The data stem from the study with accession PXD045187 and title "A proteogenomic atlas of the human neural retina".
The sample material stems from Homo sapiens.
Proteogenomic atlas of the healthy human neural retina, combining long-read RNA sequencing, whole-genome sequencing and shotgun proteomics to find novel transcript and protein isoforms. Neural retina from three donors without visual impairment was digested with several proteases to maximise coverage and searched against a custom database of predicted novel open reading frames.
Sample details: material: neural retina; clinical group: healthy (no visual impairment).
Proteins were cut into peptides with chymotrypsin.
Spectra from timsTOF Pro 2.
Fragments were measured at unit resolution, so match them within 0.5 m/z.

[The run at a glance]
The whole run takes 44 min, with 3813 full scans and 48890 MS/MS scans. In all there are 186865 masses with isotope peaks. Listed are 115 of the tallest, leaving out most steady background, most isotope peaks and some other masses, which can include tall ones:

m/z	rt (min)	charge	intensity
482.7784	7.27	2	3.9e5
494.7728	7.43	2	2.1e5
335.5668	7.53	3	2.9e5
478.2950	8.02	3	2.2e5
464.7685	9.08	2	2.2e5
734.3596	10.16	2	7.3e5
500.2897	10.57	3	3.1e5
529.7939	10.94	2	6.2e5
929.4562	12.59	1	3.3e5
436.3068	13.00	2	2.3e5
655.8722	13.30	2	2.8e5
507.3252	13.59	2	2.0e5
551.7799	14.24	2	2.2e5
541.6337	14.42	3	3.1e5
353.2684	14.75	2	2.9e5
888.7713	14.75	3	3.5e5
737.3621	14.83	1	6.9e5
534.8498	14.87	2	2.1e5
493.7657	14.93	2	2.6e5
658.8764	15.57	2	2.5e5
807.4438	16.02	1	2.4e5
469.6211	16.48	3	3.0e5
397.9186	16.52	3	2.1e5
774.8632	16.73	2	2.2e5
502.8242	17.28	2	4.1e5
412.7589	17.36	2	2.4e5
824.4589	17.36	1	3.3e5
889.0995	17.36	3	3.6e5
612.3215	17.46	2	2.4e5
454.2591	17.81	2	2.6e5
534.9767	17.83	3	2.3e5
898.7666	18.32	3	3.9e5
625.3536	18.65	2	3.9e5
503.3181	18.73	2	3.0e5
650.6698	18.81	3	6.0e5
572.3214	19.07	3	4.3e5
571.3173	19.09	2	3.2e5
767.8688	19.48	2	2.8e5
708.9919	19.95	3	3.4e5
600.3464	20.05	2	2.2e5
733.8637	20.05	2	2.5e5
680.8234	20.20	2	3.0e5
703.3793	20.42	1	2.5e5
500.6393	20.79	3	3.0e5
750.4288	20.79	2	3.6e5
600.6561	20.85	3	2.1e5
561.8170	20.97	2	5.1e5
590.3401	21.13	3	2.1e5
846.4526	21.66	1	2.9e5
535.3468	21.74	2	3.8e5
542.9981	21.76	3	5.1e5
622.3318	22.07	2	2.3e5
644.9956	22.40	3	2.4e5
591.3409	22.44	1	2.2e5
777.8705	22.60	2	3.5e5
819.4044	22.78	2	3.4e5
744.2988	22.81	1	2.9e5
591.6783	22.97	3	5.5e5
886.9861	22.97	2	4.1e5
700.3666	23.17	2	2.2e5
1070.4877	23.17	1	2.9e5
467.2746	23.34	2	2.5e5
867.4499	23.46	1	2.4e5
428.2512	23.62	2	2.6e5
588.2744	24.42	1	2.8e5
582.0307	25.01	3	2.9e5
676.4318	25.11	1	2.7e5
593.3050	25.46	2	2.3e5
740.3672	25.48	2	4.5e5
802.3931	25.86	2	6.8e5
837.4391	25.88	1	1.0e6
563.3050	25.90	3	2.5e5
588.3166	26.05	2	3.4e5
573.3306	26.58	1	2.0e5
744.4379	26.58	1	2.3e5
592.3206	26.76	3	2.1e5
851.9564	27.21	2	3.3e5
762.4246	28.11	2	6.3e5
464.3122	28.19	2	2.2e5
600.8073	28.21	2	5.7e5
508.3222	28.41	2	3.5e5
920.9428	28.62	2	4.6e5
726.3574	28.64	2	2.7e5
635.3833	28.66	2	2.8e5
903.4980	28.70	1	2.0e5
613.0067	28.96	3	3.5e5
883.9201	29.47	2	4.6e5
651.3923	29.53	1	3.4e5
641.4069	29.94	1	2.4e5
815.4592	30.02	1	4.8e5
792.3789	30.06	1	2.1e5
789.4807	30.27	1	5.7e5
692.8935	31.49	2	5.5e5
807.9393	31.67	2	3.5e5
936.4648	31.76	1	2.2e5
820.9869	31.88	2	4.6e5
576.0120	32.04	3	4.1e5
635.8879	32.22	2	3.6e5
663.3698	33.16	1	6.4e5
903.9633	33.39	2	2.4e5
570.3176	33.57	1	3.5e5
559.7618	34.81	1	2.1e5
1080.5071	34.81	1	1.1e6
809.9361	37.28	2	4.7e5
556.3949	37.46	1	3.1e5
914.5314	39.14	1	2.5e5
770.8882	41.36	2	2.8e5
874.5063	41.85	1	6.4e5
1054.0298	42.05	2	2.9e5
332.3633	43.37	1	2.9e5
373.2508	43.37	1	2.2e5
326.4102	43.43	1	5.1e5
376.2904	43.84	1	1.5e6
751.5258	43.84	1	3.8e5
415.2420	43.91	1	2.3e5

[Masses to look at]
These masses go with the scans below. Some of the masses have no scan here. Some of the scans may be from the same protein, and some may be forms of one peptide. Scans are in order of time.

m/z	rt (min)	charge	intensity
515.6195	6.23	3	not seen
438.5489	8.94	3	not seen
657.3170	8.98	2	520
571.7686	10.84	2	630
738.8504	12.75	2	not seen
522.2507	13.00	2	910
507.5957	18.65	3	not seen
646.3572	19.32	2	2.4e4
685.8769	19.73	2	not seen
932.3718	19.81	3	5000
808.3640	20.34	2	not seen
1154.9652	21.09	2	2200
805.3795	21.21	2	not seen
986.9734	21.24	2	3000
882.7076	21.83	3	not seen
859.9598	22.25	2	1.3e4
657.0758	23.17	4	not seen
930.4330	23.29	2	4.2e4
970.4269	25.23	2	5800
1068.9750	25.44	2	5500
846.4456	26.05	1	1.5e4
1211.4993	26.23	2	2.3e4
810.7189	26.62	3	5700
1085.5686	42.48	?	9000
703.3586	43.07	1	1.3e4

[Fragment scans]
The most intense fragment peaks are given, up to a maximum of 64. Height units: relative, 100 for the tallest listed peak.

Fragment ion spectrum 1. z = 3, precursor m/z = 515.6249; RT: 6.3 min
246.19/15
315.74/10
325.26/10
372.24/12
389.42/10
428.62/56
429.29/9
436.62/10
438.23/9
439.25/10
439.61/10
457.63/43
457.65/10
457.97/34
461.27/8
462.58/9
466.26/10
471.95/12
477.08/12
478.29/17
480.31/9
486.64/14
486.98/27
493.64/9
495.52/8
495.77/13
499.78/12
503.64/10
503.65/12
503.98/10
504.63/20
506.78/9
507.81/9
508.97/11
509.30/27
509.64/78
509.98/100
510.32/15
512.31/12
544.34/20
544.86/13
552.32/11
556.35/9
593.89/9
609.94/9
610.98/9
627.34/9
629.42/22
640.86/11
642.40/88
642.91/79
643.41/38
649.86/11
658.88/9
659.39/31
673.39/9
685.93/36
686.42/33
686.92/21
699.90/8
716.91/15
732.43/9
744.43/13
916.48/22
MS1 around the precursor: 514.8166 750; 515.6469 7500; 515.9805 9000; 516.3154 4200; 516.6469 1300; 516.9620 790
Peptide call: SSSPVKKSDGKSKPL - 0.99
What each peak is: 428.62: y12+++; 457.63: y13+++; 480.31: y9++; 509.98: p-H2O+++; 544.34: y10++; 593.89: y11++; 629.42: y6+; 642.40: y12++; 658.88: b13++; 685.93: y13++; 744.43: y7+; 916.48: b9+

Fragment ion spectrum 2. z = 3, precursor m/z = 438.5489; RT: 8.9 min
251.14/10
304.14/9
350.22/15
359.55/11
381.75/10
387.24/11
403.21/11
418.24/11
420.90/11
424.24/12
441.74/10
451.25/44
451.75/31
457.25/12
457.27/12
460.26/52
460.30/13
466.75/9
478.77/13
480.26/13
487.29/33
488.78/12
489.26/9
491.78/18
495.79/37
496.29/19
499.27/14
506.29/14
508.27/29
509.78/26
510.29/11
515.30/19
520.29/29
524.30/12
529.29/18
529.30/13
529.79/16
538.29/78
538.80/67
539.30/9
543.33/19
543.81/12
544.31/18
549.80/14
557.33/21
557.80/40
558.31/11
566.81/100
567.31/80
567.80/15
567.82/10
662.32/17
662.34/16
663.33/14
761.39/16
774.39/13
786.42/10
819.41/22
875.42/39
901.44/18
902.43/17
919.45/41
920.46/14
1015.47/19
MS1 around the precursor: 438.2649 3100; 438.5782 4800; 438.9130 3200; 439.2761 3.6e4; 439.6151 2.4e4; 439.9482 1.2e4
Peptide call: EKTTRTSDVGGY - 0.99
What each peak is: 451.25: b8-H2O++; 460.26: b4+ or b8++; 509.78: b9++; 510.29: y5+; 538.29: b10++; 557.80: b11-H2O++; 566.81: b11++; 919.45: b8+; 920.46: b8+ M+1

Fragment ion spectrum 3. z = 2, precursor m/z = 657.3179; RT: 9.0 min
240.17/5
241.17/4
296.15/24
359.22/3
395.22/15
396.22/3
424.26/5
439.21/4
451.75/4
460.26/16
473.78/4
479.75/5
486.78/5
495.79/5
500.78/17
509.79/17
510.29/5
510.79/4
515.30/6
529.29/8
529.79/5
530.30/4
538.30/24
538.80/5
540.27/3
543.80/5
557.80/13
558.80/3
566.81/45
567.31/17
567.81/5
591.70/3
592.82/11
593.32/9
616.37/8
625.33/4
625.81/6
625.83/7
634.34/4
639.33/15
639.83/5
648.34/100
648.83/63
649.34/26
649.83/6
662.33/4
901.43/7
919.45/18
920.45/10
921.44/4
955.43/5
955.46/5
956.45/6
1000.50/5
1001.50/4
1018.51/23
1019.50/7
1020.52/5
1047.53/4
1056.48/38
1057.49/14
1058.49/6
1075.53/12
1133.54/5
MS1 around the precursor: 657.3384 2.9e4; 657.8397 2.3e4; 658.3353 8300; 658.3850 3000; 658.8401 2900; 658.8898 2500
The same neutral mass as scan 2, at another charge and at about the same time. Shared peaks include that scan's b8+, b9++, b10++, b11++ and y5+.
Peptide call: EKTTRTSDVGGY - 0.99
What each peak is: 240.17: b2-H2O+; 296.15: y3+; 359.22: b3+; 395.22: y4+; 396.22: y4+ M+1; 460.26: b4+; 509.79: b9++; 510.29: y5+; 538.30: b10++; 566.81: b11++; 592.82: y11++; 616.37: b5+; 648.34: p-H2O++; 901.43: b8-H2O+; 919.45: b8+; 920.45: b8+ M+1; 955.43: y9+; 1000.50: b9-H2O+; 1018.51: b9+; 1019.50: b9+ M+1; 1047.53: a10+; 1056.48: y10+; 1075.53: b10+

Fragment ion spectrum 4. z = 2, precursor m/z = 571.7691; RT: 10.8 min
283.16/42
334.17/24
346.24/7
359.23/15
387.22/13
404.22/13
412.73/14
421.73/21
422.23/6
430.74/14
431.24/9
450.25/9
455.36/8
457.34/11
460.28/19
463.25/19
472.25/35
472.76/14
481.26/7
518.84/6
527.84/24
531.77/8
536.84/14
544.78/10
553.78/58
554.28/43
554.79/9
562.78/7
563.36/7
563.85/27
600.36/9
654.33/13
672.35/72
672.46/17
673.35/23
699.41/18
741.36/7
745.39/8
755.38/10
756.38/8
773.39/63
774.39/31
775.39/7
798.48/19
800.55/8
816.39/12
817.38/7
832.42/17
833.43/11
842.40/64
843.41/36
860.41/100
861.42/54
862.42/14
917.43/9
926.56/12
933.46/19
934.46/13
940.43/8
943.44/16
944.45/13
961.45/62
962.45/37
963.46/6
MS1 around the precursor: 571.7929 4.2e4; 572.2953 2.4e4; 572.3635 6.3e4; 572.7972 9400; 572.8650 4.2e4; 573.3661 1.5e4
Peptide call: TTRTPDTSTY - 0.99
What each peak is: 283.16: y2+; 359.23: b3+; 460.28: b4+; 481.26: b9++; 562.78: p-H2O++; 654.33: b6-H2O+; 672.35: b6+; 745.39: a7+; 755.38: b7-H2O+; 773.39: b7+; 774.39: b7+ M+1; 832.42: a8+; 842.40: b8-H2O+; 843.41: b8-H2O+ M+1; 860.41: b8+; 861.42: b8+ M+1; 933.46: a9+; 940.43: y8+; 943.44: b9-H2O+; 961.45: b9+; 962.45: b9+ M+1

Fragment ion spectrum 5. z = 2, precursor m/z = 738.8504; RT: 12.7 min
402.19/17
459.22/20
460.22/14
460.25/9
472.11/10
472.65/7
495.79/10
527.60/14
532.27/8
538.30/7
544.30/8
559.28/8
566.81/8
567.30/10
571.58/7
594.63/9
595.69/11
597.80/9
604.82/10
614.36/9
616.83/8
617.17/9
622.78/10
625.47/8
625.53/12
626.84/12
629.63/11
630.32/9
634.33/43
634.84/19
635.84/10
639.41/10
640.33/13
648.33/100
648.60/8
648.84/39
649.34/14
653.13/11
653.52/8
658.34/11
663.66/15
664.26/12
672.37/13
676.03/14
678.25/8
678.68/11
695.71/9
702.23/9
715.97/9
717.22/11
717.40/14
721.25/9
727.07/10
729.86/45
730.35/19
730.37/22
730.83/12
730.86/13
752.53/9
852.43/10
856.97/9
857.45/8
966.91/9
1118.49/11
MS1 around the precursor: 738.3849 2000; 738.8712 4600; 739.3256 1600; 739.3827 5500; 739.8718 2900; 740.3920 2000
Compared with scan 3, this peptide measures about 163.07 Da heavier. The peaks in common include that scan's b4+, b10++ and b11++. Shifted by that mass: scan 3's y3+ to 459.22 (y4+ here), y9+ to 1118.49 (y10+ here).
Peptide call: EKTTRTSDVGGYY - 0.99
What each peak is: 402.19: y3+; 459.22: y4+; 460.22: b4+; 538.30: b10++; 566.81: b11++; 648.33: b12++; 717.40: b6+; 729.86: p-H2O++; 1118.49: y10+

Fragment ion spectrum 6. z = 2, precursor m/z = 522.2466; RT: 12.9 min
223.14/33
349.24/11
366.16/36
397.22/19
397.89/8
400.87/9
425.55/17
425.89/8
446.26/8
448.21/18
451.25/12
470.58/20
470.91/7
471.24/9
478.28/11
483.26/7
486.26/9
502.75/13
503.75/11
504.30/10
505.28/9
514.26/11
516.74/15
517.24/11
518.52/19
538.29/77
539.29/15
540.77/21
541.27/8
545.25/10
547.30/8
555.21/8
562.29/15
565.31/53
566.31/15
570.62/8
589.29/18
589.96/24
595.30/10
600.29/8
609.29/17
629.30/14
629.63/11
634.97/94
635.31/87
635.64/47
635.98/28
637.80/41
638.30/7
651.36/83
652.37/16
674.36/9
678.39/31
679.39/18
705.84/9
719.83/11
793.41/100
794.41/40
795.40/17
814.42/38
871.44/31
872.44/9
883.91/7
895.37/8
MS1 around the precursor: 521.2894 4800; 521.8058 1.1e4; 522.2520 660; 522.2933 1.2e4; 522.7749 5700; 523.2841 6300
Peptide call: SYDISEKTT - 0.99
What each peak is: 223.14: a2+; 349.24: y3+; 366.16: b3+; 397.22: y7++; 478.28: y4+; 547.30: y5-H2O+; 565.31: y5+; 678.39: y6+; 793.41: y7+; 794.41: y7+ M+1

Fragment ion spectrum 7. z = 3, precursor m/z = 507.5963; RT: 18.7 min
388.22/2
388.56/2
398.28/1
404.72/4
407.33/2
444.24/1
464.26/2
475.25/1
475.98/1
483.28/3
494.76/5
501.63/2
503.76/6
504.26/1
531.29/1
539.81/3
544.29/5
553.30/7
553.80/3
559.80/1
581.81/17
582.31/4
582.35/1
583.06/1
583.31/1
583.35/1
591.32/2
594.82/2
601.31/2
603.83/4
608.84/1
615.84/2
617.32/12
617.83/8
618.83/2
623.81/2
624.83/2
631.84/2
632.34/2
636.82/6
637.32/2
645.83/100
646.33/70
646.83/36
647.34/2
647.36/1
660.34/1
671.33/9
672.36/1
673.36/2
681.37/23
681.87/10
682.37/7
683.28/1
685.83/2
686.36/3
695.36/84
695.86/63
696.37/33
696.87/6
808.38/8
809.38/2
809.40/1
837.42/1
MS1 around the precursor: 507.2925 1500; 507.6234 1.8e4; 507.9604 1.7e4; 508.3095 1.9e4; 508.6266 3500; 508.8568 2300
Peptide call: SRQSPDHPTVGAGVL - 0.99
What each peak is: 404.72: b7++; 483.28: y10++; 503.76: b9++; 553.30: b10++; 581.81: b11++; 617.32: b12++; 645.83: b13++; 671.33: b6+; 672.36: b6+ M+1; 695.36: b14++; 808.38: b7+; 809.38: b7+ M+1

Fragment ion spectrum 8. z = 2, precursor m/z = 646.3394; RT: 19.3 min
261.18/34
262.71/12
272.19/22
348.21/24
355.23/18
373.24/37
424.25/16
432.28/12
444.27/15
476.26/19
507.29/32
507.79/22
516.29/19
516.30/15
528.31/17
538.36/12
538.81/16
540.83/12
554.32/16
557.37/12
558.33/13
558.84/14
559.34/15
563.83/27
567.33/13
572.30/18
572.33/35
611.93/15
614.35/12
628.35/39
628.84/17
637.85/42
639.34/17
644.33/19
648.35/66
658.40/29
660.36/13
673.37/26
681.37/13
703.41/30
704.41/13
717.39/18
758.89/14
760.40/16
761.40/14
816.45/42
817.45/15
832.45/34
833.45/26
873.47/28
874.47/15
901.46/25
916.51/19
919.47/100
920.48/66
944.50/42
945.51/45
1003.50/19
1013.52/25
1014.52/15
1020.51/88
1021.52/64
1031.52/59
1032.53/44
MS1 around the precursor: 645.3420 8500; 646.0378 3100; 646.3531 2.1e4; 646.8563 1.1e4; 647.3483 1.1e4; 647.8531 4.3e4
Peptide call: ASLTSEKVQSLE - 0.99
What each peak is: 261.18: y2+; 272.19: b3+; 348.21: y3+; 355.23: b4-H2O+; 373.24: b4+; 432.28: a5+; 476.26: y4+; 558.33: y5-NH3+ or y10-H2O++; 567.33: y10++; 703.41: y6+; 704.41: y6+ M+1; 717.39: b7+; 816.45: b8+; 817.45: b8+ M+1; 832.45: y7+; 901.46: y8-H2O+; 916.51: a9+; 919.47: y8+; 920.48: y8+ M+1; 944.50: b9+; 1003.50: y9-NH3+ or a10+; 1013.52: b10-H2O+; 1020.51: y9+; 1021.52: y9+ M+1; 1031.52: b10+; 1032.53: b10+ M+1

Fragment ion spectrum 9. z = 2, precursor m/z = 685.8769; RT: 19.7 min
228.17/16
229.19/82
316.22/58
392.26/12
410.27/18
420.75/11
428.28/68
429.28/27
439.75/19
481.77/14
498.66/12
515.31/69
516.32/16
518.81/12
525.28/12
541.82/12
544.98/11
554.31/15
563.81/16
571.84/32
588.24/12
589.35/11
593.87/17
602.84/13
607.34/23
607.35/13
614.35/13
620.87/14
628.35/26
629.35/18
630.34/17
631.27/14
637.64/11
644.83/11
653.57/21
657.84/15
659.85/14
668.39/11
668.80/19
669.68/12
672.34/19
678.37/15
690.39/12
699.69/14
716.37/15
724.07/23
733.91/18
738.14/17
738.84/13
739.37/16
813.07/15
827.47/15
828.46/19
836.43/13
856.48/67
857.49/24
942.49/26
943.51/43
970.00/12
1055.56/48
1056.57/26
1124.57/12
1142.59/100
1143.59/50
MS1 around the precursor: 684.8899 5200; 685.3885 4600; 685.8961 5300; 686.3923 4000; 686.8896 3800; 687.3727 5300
Peptide call: GEKLSPKSDISPL - 0.99
What each peak is: 229.19: y2+; 316.22: y3+; 410.27: b4-H2O+; 428.28: b4+; 429.28: y4+; 515.31: b5+; 516.32: b5+ M+1; 571.84: b11++; 827.47: b8+; 856.48: y8+; 857.49: y8+ M+1; 942.49: b9+; 943.51: y9+; 1055.56: b10+; 1056.57: y10+; 1124.57: b11-H2O+; 1142.59: b11+; 1143.59: b11+ M+1

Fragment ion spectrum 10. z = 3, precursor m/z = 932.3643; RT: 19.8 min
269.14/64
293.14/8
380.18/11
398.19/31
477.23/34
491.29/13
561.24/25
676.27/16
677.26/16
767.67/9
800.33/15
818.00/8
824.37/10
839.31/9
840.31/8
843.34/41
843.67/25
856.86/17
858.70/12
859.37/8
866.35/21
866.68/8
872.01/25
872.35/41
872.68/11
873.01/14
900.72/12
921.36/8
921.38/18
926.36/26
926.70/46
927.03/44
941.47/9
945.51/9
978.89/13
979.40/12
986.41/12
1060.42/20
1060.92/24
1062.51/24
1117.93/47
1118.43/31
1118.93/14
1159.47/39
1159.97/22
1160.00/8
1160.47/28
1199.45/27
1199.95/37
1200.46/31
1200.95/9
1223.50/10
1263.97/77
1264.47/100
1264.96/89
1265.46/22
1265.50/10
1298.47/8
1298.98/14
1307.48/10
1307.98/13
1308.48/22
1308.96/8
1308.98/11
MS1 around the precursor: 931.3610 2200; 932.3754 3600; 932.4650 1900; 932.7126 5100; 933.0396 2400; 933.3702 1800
Peptide call: AYQKPEETTRS[Phospho]PDEEDYDYESY - 0.65 or AYQKPEETT[Phospho]RSPDEEDYDYESY - 0.05 or AYQKPEET[Phospho]TRSPDEEDYDYESY - 0.05
The fragments leave the site open.
What each peak is for the leading candidate: 269.14: y2+; 380.18: y3-H2O+; 398.19: y3+; 491.29: b4+; 561.24: y4+; 676.27: y5+; 800.33: b19+++; 839.31: y6+; 843.34: b20+++; 856.86: b14++; 872.68: b15-H3PO4++; 921.38: b15++; 926.70: p-H2O+++; 978.89: b16++; 1060.92: b17++; 1117.93: b18++; 1199.95: b19++; 1264.47: b20++; 1298.47: b21-H2O++; 1307.98: b21++

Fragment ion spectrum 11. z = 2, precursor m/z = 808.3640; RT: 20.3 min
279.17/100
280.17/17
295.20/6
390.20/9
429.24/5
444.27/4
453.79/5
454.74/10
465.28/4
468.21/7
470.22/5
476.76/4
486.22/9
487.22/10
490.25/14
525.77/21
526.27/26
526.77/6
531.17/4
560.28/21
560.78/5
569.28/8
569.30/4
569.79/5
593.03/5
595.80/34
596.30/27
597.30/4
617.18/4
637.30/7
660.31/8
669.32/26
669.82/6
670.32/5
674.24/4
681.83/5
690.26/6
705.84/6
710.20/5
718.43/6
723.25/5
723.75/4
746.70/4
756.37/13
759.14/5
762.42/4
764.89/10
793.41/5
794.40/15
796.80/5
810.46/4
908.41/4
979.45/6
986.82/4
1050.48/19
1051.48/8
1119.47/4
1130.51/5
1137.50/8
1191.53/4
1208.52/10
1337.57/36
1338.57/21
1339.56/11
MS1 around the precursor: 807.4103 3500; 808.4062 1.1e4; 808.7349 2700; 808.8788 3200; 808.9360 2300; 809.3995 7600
Peptide call: HSSSSPPIDAASAEPY - 0.99
What each peak is: 279.17: y2+; 390.20: y3-H2O+; 454.74: b9++; 468.21: b5-H2O+; 486.22: b5+; 490.25: b10++; 525.77: b11++; 560.28: b12-H2O++; 569.28: b12++; 595.80: b13-H2O++; 637.30: y6+; 660.31: b14-H2O++; 669.32: b14++; 690.26: y7-H2O+; 793.41: b8+; 908.41: b9+; 979.45: b10+; 1050.48: b11+; 1051.48: b11+ M+1; 1119.47: b12-H2O+; 1130.51: y11+; 1137.50: b12+; 1208.52: b13+; 1337.57: b14+; 1338.57: b14+ M+1

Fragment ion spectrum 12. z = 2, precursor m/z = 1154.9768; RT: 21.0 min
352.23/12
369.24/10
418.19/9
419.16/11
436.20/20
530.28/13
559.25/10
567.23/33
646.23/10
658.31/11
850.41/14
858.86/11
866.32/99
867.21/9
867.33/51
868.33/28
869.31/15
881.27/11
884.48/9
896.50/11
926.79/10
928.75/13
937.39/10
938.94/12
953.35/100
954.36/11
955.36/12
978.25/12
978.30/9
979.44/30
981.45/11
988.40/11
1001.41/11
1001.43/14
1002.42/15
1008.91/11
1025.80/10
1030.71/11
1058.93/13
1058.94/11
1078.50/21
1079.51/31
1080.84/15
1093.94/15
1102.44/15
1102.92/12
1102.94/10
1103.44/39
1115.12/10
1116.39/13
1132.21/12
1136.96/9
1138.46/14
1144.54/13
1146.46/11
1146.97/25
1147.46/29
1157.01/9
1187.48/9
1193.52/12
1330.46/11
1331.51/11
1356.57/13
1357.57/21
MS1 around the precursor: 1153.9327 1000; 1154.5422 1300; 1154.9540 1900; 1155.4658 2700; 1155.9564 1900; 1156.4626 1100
Peptide call: HITENGPTEVDYSPSDMQDSS - 0.99
What each peak is: 352.23: b3+; 418.19: y4-H2O+; 419.16: y4-NH3+; 436.20: y4+; 567.23: y5+; 850.41: b8+; 866.32: y8+; 867.21: y8+ M+1; 953.35: y9+; 954.36: y9+ M+1; 979.44: b9+; 1078.50: b10+; 1116.39: y10+; 1193.52: b11+; 1330.46: y12+; 1331.51: y12+ M+1; 1356.57: b12+

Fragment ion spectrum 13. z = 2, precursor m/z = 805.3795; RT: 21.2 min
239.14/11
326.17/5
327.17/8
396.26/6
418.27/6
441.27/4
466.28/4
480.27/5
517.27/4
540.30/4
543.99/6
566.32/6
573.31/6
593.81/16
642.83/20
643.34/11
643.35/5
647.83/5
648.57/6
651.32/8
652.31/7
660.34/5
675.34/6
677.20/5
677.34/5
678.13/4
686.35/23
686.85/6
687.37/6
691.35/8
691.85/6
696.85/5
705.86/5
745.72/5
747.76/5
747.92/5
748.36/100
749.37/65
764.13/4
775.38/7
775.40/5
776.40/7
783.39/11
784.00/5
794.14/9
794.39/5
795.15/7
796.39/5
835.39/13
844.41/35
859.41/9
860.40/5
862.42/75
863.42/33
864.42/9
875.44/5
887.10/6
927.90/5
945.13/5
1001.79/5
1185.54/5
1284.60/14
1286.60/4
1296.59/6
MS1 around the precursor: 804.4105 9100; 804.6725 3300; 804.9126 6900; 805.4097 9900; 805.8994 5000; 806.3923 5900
Peptide call: DISEKTTSPPEVSGY - 0.99
What each peak is: 239.14: y2+; 326.17: y3+; 573.31: b5+; 642.83: b12++; 647.83: y12++; 651.32: y6+; 686.35: b13++; 691.35: y13++; 747.92: y14++; 748.36: y7+; 775.38: b7+; 835.39: y8+; 844.41: b8-H2O+; 862.42: b8+; 863.42: b8+ M+1; 1185.54: b11+; 1284.60: b12+

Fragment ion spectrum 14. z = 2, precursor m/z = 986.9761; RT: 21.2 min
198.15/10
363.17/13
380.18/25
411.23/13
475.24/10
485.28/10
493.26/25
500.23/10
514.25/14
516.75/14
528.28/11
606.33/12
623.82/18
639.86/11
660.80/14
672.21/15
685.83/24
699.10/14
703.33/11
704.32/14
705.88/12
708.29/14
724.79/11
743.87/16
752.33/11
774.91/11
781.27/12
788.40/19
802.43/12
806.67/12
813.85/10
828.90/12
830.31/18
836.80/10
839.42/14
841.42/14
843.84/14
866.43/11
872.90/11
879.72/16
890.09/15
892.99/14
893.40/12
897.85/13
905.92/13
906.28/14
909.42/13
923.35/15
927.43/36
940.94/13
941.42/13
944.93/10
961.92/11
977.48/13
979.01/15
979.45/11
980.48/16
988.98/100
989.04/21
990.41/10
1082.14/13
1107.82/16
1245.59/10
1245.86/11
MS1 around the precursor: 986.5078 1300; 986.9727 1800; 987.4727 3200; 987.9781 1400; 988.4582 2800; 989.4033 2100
Peptide call: SYEIIEKTTRTPEEGGY - 0.90
What each peak is: 380.18: b3+; 475.24: b4-H2O+; 493.26: b4+; 606.33: b5+; 752.33: y7+

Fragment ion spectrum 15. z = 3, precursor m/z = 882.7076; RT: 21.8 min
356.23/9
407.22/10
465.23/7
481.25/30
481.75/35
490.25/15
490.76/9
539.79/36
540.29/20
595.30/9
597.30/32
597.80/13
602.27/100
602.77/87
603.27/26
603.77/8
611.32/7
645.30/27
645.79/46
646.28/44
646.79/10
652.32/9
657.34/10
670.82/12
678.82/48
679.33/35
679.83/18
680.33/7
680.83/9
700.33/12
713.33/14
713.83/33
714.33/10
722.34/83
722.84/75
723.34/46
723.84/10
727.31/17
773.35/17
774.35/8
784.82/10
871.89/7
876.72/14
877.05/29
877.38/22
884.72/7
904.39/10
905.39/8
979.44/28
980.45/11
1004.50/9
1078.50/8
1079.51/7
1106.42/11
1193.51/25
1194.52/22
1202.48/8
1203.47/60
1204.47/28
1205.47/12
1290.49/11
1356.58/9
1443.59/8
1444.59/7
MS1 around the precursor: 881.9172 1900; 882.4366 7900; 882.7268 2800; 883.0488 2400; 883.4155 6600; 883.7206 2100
Compared with scan 12, this peptide measures about 337.16 Da heavier. Shared peaks include that scan's b9+, b10+, b11+ and b12+. Moved by the same mass: that scan's y4+ to 773.35 (y7+ here), y5+ to 904.39 (y8+ here), y8+ to 1203.47 (y11+ here), y9+ to 1290.49 (y12+ here).
Peptide call: HITENGPTEVDYSPSDMQDSSLSH - 0.99
What each peak is: 356.23: y3+; 481.25: b4+; 490.25: b9++; 539.79: b10++; 595.30: b5+; 597.30: b11++; 602.27: y11++; 645.30: y6+; 645.79: y12++; 652.32: b6+; 678.82: b12++; 713.33: b13-H2O++; 722.34: b13++; 727.31: y13++; 773.35: y7+; 774.35: y7+ M+1; 784.82: y14++; 871.89: b16++; 877.05: p-H2O+++; 904.39: y8+; 905.39: y8+ M+1; 979.44: b9+; 980.45: b9+ M+1; 1078.50: b10+; 1079.51: b10+ M+1; 1106.42: y10+; 1193.51: b11+; 1194.52: b11+ M+1; 1202.48: b22++; 1203.47: y11+; 1204.47: y11+ M+1; 1290.49: y12+; 1356.58: b12+; 1443.59: b13+; 1444.59: b13+ M+1

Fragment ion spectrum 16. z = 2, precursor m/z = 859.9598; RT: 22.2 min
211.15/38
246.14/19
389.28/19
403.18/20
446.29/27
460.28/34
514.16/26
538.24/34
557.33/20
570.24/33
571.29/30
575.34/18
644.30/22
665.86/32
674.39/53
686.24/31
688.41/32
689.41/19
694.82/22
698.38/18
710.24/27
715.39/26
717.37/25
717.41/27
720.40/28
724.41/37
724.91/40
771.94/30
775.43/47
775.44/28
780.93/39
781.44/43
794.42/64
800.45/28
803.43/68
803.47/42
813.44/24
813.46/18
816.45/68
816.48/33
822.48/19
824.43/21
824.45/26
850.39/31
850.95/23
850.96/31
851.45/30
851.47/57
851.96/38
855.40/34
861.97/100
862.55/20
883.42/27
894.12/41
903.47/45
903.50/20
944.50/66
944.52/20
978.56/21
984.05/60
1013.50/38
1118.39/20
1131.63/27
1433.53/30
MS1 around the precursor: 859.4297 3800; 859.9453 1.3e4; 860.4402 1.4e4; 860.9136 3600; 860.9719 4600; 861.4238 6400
Compared with scan 8, the neutral mass is about 427.24 Da heavier. The peaks in common include scan 8's b7+, b8+ and b9+. Shifted by that mass, divided by the ion's charge: scan 8's y2+ to 688.41 (y6+ here), y3+ to 775.43 (y7+ here), y4+ to 903.47 (y8+ here), y10++ to 780.93 (y14++ here).
Peptide call: ASLTSEKVQSLEGEKL - 0.99
What each peak is: 389.28: y3+; 446.29: y4+; 460.28: b5+; 557.33: y5-H2O+; 575.34: y5+; 665.86: b13++; 688.41: y6+; 715.39: y13-H2O++; 717.41: b7+; 724.41: y13++; 771.94: y14-H2O++; 775.43: y7+; 780.93: y14++; 794.42: b15++; 816.45: b8+; 824.45: y15++; 850.96: p-H2O++; 903.47: y8+; 944.50: b9+; 1013.50: b10-H2O+

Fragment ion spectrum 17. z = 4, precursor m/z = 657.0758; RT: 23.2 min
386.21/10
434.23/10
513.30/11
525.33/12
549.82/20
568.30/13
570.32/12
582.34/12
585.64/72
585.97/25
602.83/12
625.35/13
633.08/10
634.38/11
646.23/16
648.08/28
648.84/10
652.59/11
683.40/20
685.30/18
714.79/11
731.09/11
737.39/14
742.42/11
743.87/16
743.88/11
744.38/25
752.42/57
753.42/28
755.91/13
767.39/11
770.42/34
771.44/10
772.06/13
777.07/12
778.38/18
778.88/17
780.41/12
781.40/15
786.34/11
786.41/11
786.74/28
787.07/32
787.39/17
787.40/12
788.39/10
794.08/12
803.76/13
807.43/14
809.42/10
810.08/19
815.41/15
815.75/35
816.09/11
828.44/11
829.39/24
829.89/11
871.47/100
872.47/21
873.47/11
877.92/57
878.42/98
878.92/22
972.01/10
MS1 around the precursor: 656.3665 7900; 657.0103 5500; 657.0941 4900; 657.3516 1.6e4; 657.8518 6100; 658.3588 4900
Peptide call: ALNRDLSTPGLEKDSGGKTPGDFSY - 0.99
What each peak is: 513.30: b10++ or y4-H2O+; 570.32: b5+; 585.64: y17+++; 634.38: b12++; 683.40: b6+; 685.30: y6+; 744.38: y14++; 752.42: b7-H2O+; 755.91: b14++; 770.42: b7+; 771.44: b7+ M+1; 786.34: y7+; 815.75: b24+++; 829.39: y16++; 871.47: b8+; 872.47: b8+ M+1; 877.92: y17++; 972.01: y19++

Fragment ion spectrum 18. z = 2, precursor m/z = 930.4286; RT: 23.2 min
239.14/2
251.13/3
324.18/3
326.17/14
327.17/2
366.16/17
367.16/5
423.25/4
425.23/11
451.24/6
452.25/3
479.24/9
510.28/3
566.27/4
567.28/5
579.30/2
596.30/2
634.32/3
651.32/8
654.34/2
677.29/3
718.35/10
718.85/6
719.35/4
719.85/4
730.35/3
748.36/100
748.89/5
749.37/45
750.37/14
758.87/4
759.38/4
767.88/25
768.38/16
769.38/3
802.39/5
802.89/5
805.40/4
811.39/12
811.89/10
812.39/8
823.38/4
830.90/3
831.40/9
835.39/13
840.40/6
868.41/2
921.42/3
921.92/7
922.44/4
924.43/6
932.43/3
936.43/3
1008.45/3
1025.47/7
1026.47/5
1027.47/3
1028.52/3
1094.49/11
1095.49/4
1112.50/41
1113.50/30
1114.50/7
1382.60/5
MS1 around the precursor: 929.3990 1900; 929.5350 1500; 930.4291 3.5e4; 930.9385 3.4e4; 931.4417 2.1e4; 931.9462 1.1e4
Compared with scan 13, this peptide measures about 250.10 Da heavier. Shared peaks include that scan's y2+, y3+, y6+, y7+ and y8+. Moved by the same mass, divided by the ion's charge: scan 13's b5+ to 823.38 (b7+ here), b7+ to 1025.47 (b9+ here), b8+ to 1112.50 (b10+ here), b12++ to 767.88 (b14++ here), b13++ to 811.39 (b15++ here).
Peptide call: SYDISEKTTSPPEVSGY - 0.99
What each peak is: 239.14: y2+; 251.13: b2+; 326.17: y3+; 366.16: b3+; 367.16: b3+ M+1; 425.23: y4+; 451.24: a4+; 479.24: b4+; 566.27: b5+; 634.32: y6-NH3+; 651.32: y6+; 677.29: b6-H2O+; 718.35: b13++; 730.35: y7-H2O+; 748.36: y7+; 767.88: b14++; 811.39: b15++; 823.38: b7+; 835.39: y8+; 921.42: p-H2O++; 924.43: b8+; 936.43: y9+; 1008.45: b9-NH3+; 1025.47: b9+; 1026.47: b9+ M+1; 1094.49: b10-H2O+; 1112.50: b10+; 1113.50: b10+ M+1

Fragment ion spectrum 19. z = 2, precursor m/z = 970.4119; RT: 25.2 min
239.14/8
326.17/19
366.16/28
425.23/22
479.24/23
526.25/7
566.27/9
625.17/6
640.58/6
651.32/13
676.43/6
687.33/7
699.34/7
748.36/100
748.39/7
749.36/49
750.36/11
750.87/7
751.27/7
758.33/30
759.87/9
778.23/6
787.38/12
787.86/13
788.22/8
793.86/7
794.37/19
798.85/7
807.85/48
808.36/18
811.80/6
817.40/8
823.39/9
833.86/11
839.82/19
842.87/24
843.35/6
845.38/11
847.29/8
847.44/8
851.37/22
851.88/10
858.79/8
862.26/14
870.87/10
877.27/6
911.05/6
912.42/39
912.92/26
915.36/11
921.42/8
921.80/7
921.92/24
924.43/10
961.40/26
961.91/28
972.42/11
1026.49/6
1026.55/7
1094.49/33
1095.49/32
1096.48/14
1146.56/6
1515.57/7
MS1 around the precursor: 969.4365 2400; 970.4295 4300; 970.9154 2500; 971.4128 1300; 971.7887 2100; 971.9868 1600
Compared with scan 18, this peptide measures about 79.97 Da heavier. The peaks in common include scan 18's b5+, b7+, b8+, y2+, y3+, y4+, y6+ and y7+. Shifted by that mass, divided by the ion's charge: scan 18's b13++ to 758.33, b14++ to 807.85, b15++ to 851.37, y8+ to 915.36.
Peptide call: SYDISEKTTS[Phospho]PPEVSGY - 0.90 or SYDISEKTT[Phospho]SPPEVSGY - 0.10
The fragments leave the site open.
What each peak is for the leading candidate: 239.14: y2+; 326.17: y3+; 366.16: b3+; 425.23: y4+; 479.24: b4+; 566.27: b5+; 651.32: y6+; 748.36: y7+; 758.33: b13++; 787.86: y14++; 807.85: b14++; 817.40: y8-H3PO4+; 823.39: b7+; 845.38: y15++; 851.37: b15++; 915.36: y8+; 921.92: p-H3PO4++; 924.43: b8+; 961.40: p-H2O++; 1094.49: b10-H3PO4+; 1515.57: b13+

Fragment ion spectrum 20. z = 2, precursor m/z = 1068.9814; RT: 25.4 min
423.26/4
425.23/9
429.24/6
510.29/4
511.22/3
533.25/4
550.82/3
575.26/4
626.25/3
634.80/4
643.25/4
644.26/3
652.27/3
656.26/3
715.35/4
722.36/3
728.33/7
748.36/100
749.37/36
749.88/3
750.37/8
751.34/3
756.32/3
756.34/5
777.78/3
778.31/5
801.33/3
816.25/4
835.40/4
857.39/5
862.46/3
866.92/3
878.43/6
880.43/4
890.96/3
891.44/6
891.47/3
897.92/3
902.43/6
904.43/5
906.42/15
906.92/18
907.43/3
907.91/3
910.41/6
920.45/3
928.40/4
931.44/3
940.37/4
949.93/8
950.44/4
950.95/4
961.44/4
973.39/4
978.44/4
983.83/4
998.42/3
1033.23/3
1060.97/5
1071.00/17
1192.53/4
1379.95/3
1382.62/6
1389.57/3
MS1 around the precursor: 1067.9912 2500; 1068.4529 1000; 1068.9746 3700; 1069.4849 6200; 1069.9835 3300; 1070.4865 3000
Relative to scan 18, the neutral mass is about 277.11 Da heavier. Recurring here: that scan's y4+, y7+ and y8+. Shifted by that mass, divided by the ion's charge: scan 18's b3+ to 643.25 (b6+ here), b4+ to 756.34 (b7+ here), b10+ to 1389.57 (b13+ here), b14++ to 906.42 (b17++ here).
Peptide call: GGYSYDISEKTTSPPEVSGY - 0.90
What each peak is: 425.23: y4+; 510.29: b5-H2O+; 643.25: b6+; 728.33: a7+; 748.36: y7+; 749.37: y7+ M+1; 756.34: b7+; 835.40: y8+; 906.42: b17++; 1389.57: b13+

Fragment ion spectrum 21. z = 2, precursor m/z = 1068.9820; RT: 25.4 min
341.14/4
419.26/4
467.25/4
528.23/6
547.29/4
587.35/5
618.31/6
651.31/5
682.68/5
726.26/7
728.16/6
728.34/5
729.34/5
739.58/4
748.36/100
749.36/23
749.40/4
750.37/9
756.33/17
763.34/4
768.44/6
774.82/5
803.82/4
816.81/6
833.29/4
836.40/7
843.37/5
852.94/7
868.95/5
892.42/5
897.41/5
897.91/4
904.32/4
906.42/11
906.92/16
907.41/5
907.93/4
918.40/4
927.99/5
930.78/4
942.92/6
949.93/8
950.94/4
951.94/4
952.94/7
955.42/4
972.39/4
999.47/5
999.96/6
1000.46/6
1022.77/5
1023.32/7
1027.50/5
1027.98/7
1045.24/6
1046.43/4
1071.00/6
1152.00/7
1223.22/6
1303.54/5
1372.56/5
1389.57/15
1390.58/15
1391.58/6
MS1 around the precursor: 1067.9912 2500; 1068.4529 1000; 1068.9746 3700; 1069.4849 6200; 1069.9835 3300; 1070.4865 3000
The same precursor as scan 20 and at about the same time. The peaks in common include that scan's b7+, b13+, b17++ and y7+.
Peptide call: GGYSYDISEKTTSPPEVSGY - 0.90
What each peak is: 528.23: b5+; 651.31: y6+; 728.34: a7+; 748.36: y7+; 749.36: y7+ M+1; 756.33: b7+; 843.37: b8+; 906.92: b17++; 918.40: y9-H2O+; 972.39: b9+; 1372.56: b13-NH3+; 1389.57: b13+; 1390.58: b13+ M+1

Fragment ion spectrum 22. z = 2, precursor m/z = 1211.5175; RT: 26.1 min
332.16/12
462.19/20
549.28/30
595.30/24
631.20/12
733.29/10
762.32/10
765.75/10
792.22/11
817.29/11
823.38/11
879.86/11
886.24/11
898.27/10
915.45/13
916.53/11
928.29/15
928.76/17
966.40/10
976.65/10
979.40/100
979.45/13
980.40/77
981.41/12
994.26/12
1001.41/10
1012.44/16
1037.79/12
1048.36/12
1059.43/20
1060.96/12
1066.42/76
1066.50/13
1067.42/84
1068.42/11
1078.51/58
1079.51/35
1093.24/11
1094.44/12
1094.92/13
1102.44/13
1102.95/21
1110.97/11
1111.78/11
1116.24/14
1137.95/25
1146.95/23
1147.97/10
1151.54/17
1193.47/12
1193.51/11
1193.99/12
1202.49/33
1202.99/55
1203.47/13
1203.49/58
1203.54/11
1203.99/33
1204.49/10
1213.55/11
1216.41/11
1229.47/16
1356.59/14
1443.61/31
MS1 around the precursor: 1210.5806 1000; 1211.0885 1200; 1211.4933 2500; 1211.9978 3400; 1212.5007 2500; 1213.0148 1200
Compared with scan 12, the neutral mass is about 113.08 Da heavier. Shared peaks include scan 12's b10+, b11+ and b12+. Moved by the same mass: scan 12's y4+ to 549.28 (y5+ here), y9+ to 1066.42 (y10+ here), y10+ to 1229.47 (y11+ here), y12+ to 1443.61 (y13+ here).
Peptide call: HITENGPTEVDYSPSDMQDSSL - 0.90
What each peak is: 549.28: y5+; 595.30: b5+; 979.40: y9+ or b9+; 1066.42: y10+; 1078.51: b10+; 1079.51: b10+ M+1; 1193.47: b11+; 1202.99: p-H2O++; 1203.49: p-NH3++; 1229.47: y11+; 1356.59: b12+; 1443.61: y13+

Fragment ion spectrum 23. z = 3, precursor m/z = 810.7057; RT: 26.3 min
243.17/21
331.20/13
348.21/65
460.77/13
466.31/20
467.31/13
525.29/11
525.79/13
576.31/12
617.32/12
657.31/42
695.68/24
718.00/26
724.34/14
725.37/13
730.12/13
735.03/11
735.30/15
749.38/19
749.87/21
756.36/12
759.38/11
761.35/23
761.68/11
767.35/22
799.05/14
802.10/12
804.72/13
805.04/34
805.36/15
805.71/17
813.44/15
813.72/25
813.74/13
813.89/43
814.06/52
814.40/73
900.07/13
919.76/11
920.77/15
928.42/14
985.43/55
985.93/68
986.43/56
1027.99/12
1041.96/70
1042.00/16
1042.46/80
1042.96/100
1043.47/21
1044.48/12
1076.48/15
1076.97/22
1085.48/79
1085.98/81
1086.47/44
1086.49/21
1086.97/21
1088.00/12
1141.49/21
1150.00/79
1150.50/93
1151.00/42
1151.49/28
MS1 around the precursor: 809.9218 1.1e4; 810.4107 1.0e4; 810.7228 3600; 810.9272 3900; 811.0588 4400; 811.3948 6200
Peptide call: SHKIPPMEEPSYTQDNDLSEL - 0.99
What each peak is: 243.17: y2-H2O+; 348.21: y3+; 466.31: b4+; 525.29: b9++; 576.31: y5+; 617.32: b11++; 657.31: b17+++; 724.34: b19+++; 749.38: b13++; 767.35: b20+++; 805.36: y7+; 813.72: b14++; 928.42: b16++; 985.93: b17++; 1042.46: b18++; 1085.98: b19++; 1150.50: b20++

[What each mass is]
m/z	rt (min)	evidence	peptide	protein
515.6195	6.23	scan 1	SSSPVKKSDGKSKPL	MAP1B
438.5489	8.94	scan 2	EKTTRTSDVGGY	MAP1B
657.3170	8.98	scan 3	EKTTRTSDVGGY	MAP1B
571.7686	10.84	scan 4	TTRTPDTSTY	MAP1B
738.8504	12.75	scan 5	EKTTRTSDVGGYY	MAP1B
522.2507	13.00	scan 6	SYDISEKTT	MAP1B
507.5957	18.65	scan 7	SRQSPDHPTVGAGVL	MAP1B
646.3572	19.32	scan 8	ASLTSEKVQSLE	MAP1B
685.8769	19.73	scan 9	GEKLSPKSDISPL	MAP1B
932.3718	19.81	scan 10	AYQKPEETTRS[Phospho]PDEEDYDYESY (uncertain)	MAP1B, if the peptide is right
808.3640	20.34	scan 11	HSSSSPPIDAASAEPY	MAP1B
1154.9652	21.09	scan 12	HITENGPTEVDYSPSDMQDSS	MAP1B
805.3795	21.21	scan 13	DISEKTTSPPEVSGY	MAP1B
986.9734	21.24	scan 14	SYEIIEKTTRTPEEGGY	MAP1B
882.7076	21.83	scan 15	HITENGPTEVDYSPSDMQDSSLSH	MAP1B
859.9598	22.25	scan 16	ASLTSEKVQSLEGEKL	MAP1B
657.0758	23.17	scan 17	ALNRDLSTPGLEKDSGGKTPGDFSY	MAP1B
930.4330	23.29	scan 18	SYDISEKTTSPPEVSGY	MAP1B
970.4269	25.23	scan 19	SYDISEKTTS[Phospho]PPEVSGY (site uncertain)	MAP1B
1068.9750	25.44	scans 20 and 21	GGYSYDISEKTTSPPEVSGY	MAP1B
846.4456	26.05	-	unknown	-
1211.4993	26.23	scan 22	HITENGPTEVDYSPSDMQDSSL	MAP1B
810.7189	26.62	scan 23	SHKIPPMEEPSYTQDNDLSEL	MAP1B
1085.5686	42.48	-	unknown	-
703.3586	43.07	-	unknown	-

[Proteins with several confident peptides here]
- Scans 1, 2, 3, 4, 5, 6, 7, 8, 9, 11, 12, 13, 14, 15, 16, 17, 18, 19, 20, 21, 22 and 23: 19 peptides of Microtubule-associated protein 1B (MAP1B, P46821). These scans cover residues 1663-1720, 1763-1787, 1815-1830, 1846-1870, 1893-1905, 1939-1972, 2031-2040 and 2254-2268 of its 2468 residues. Scan 10 may belong here too.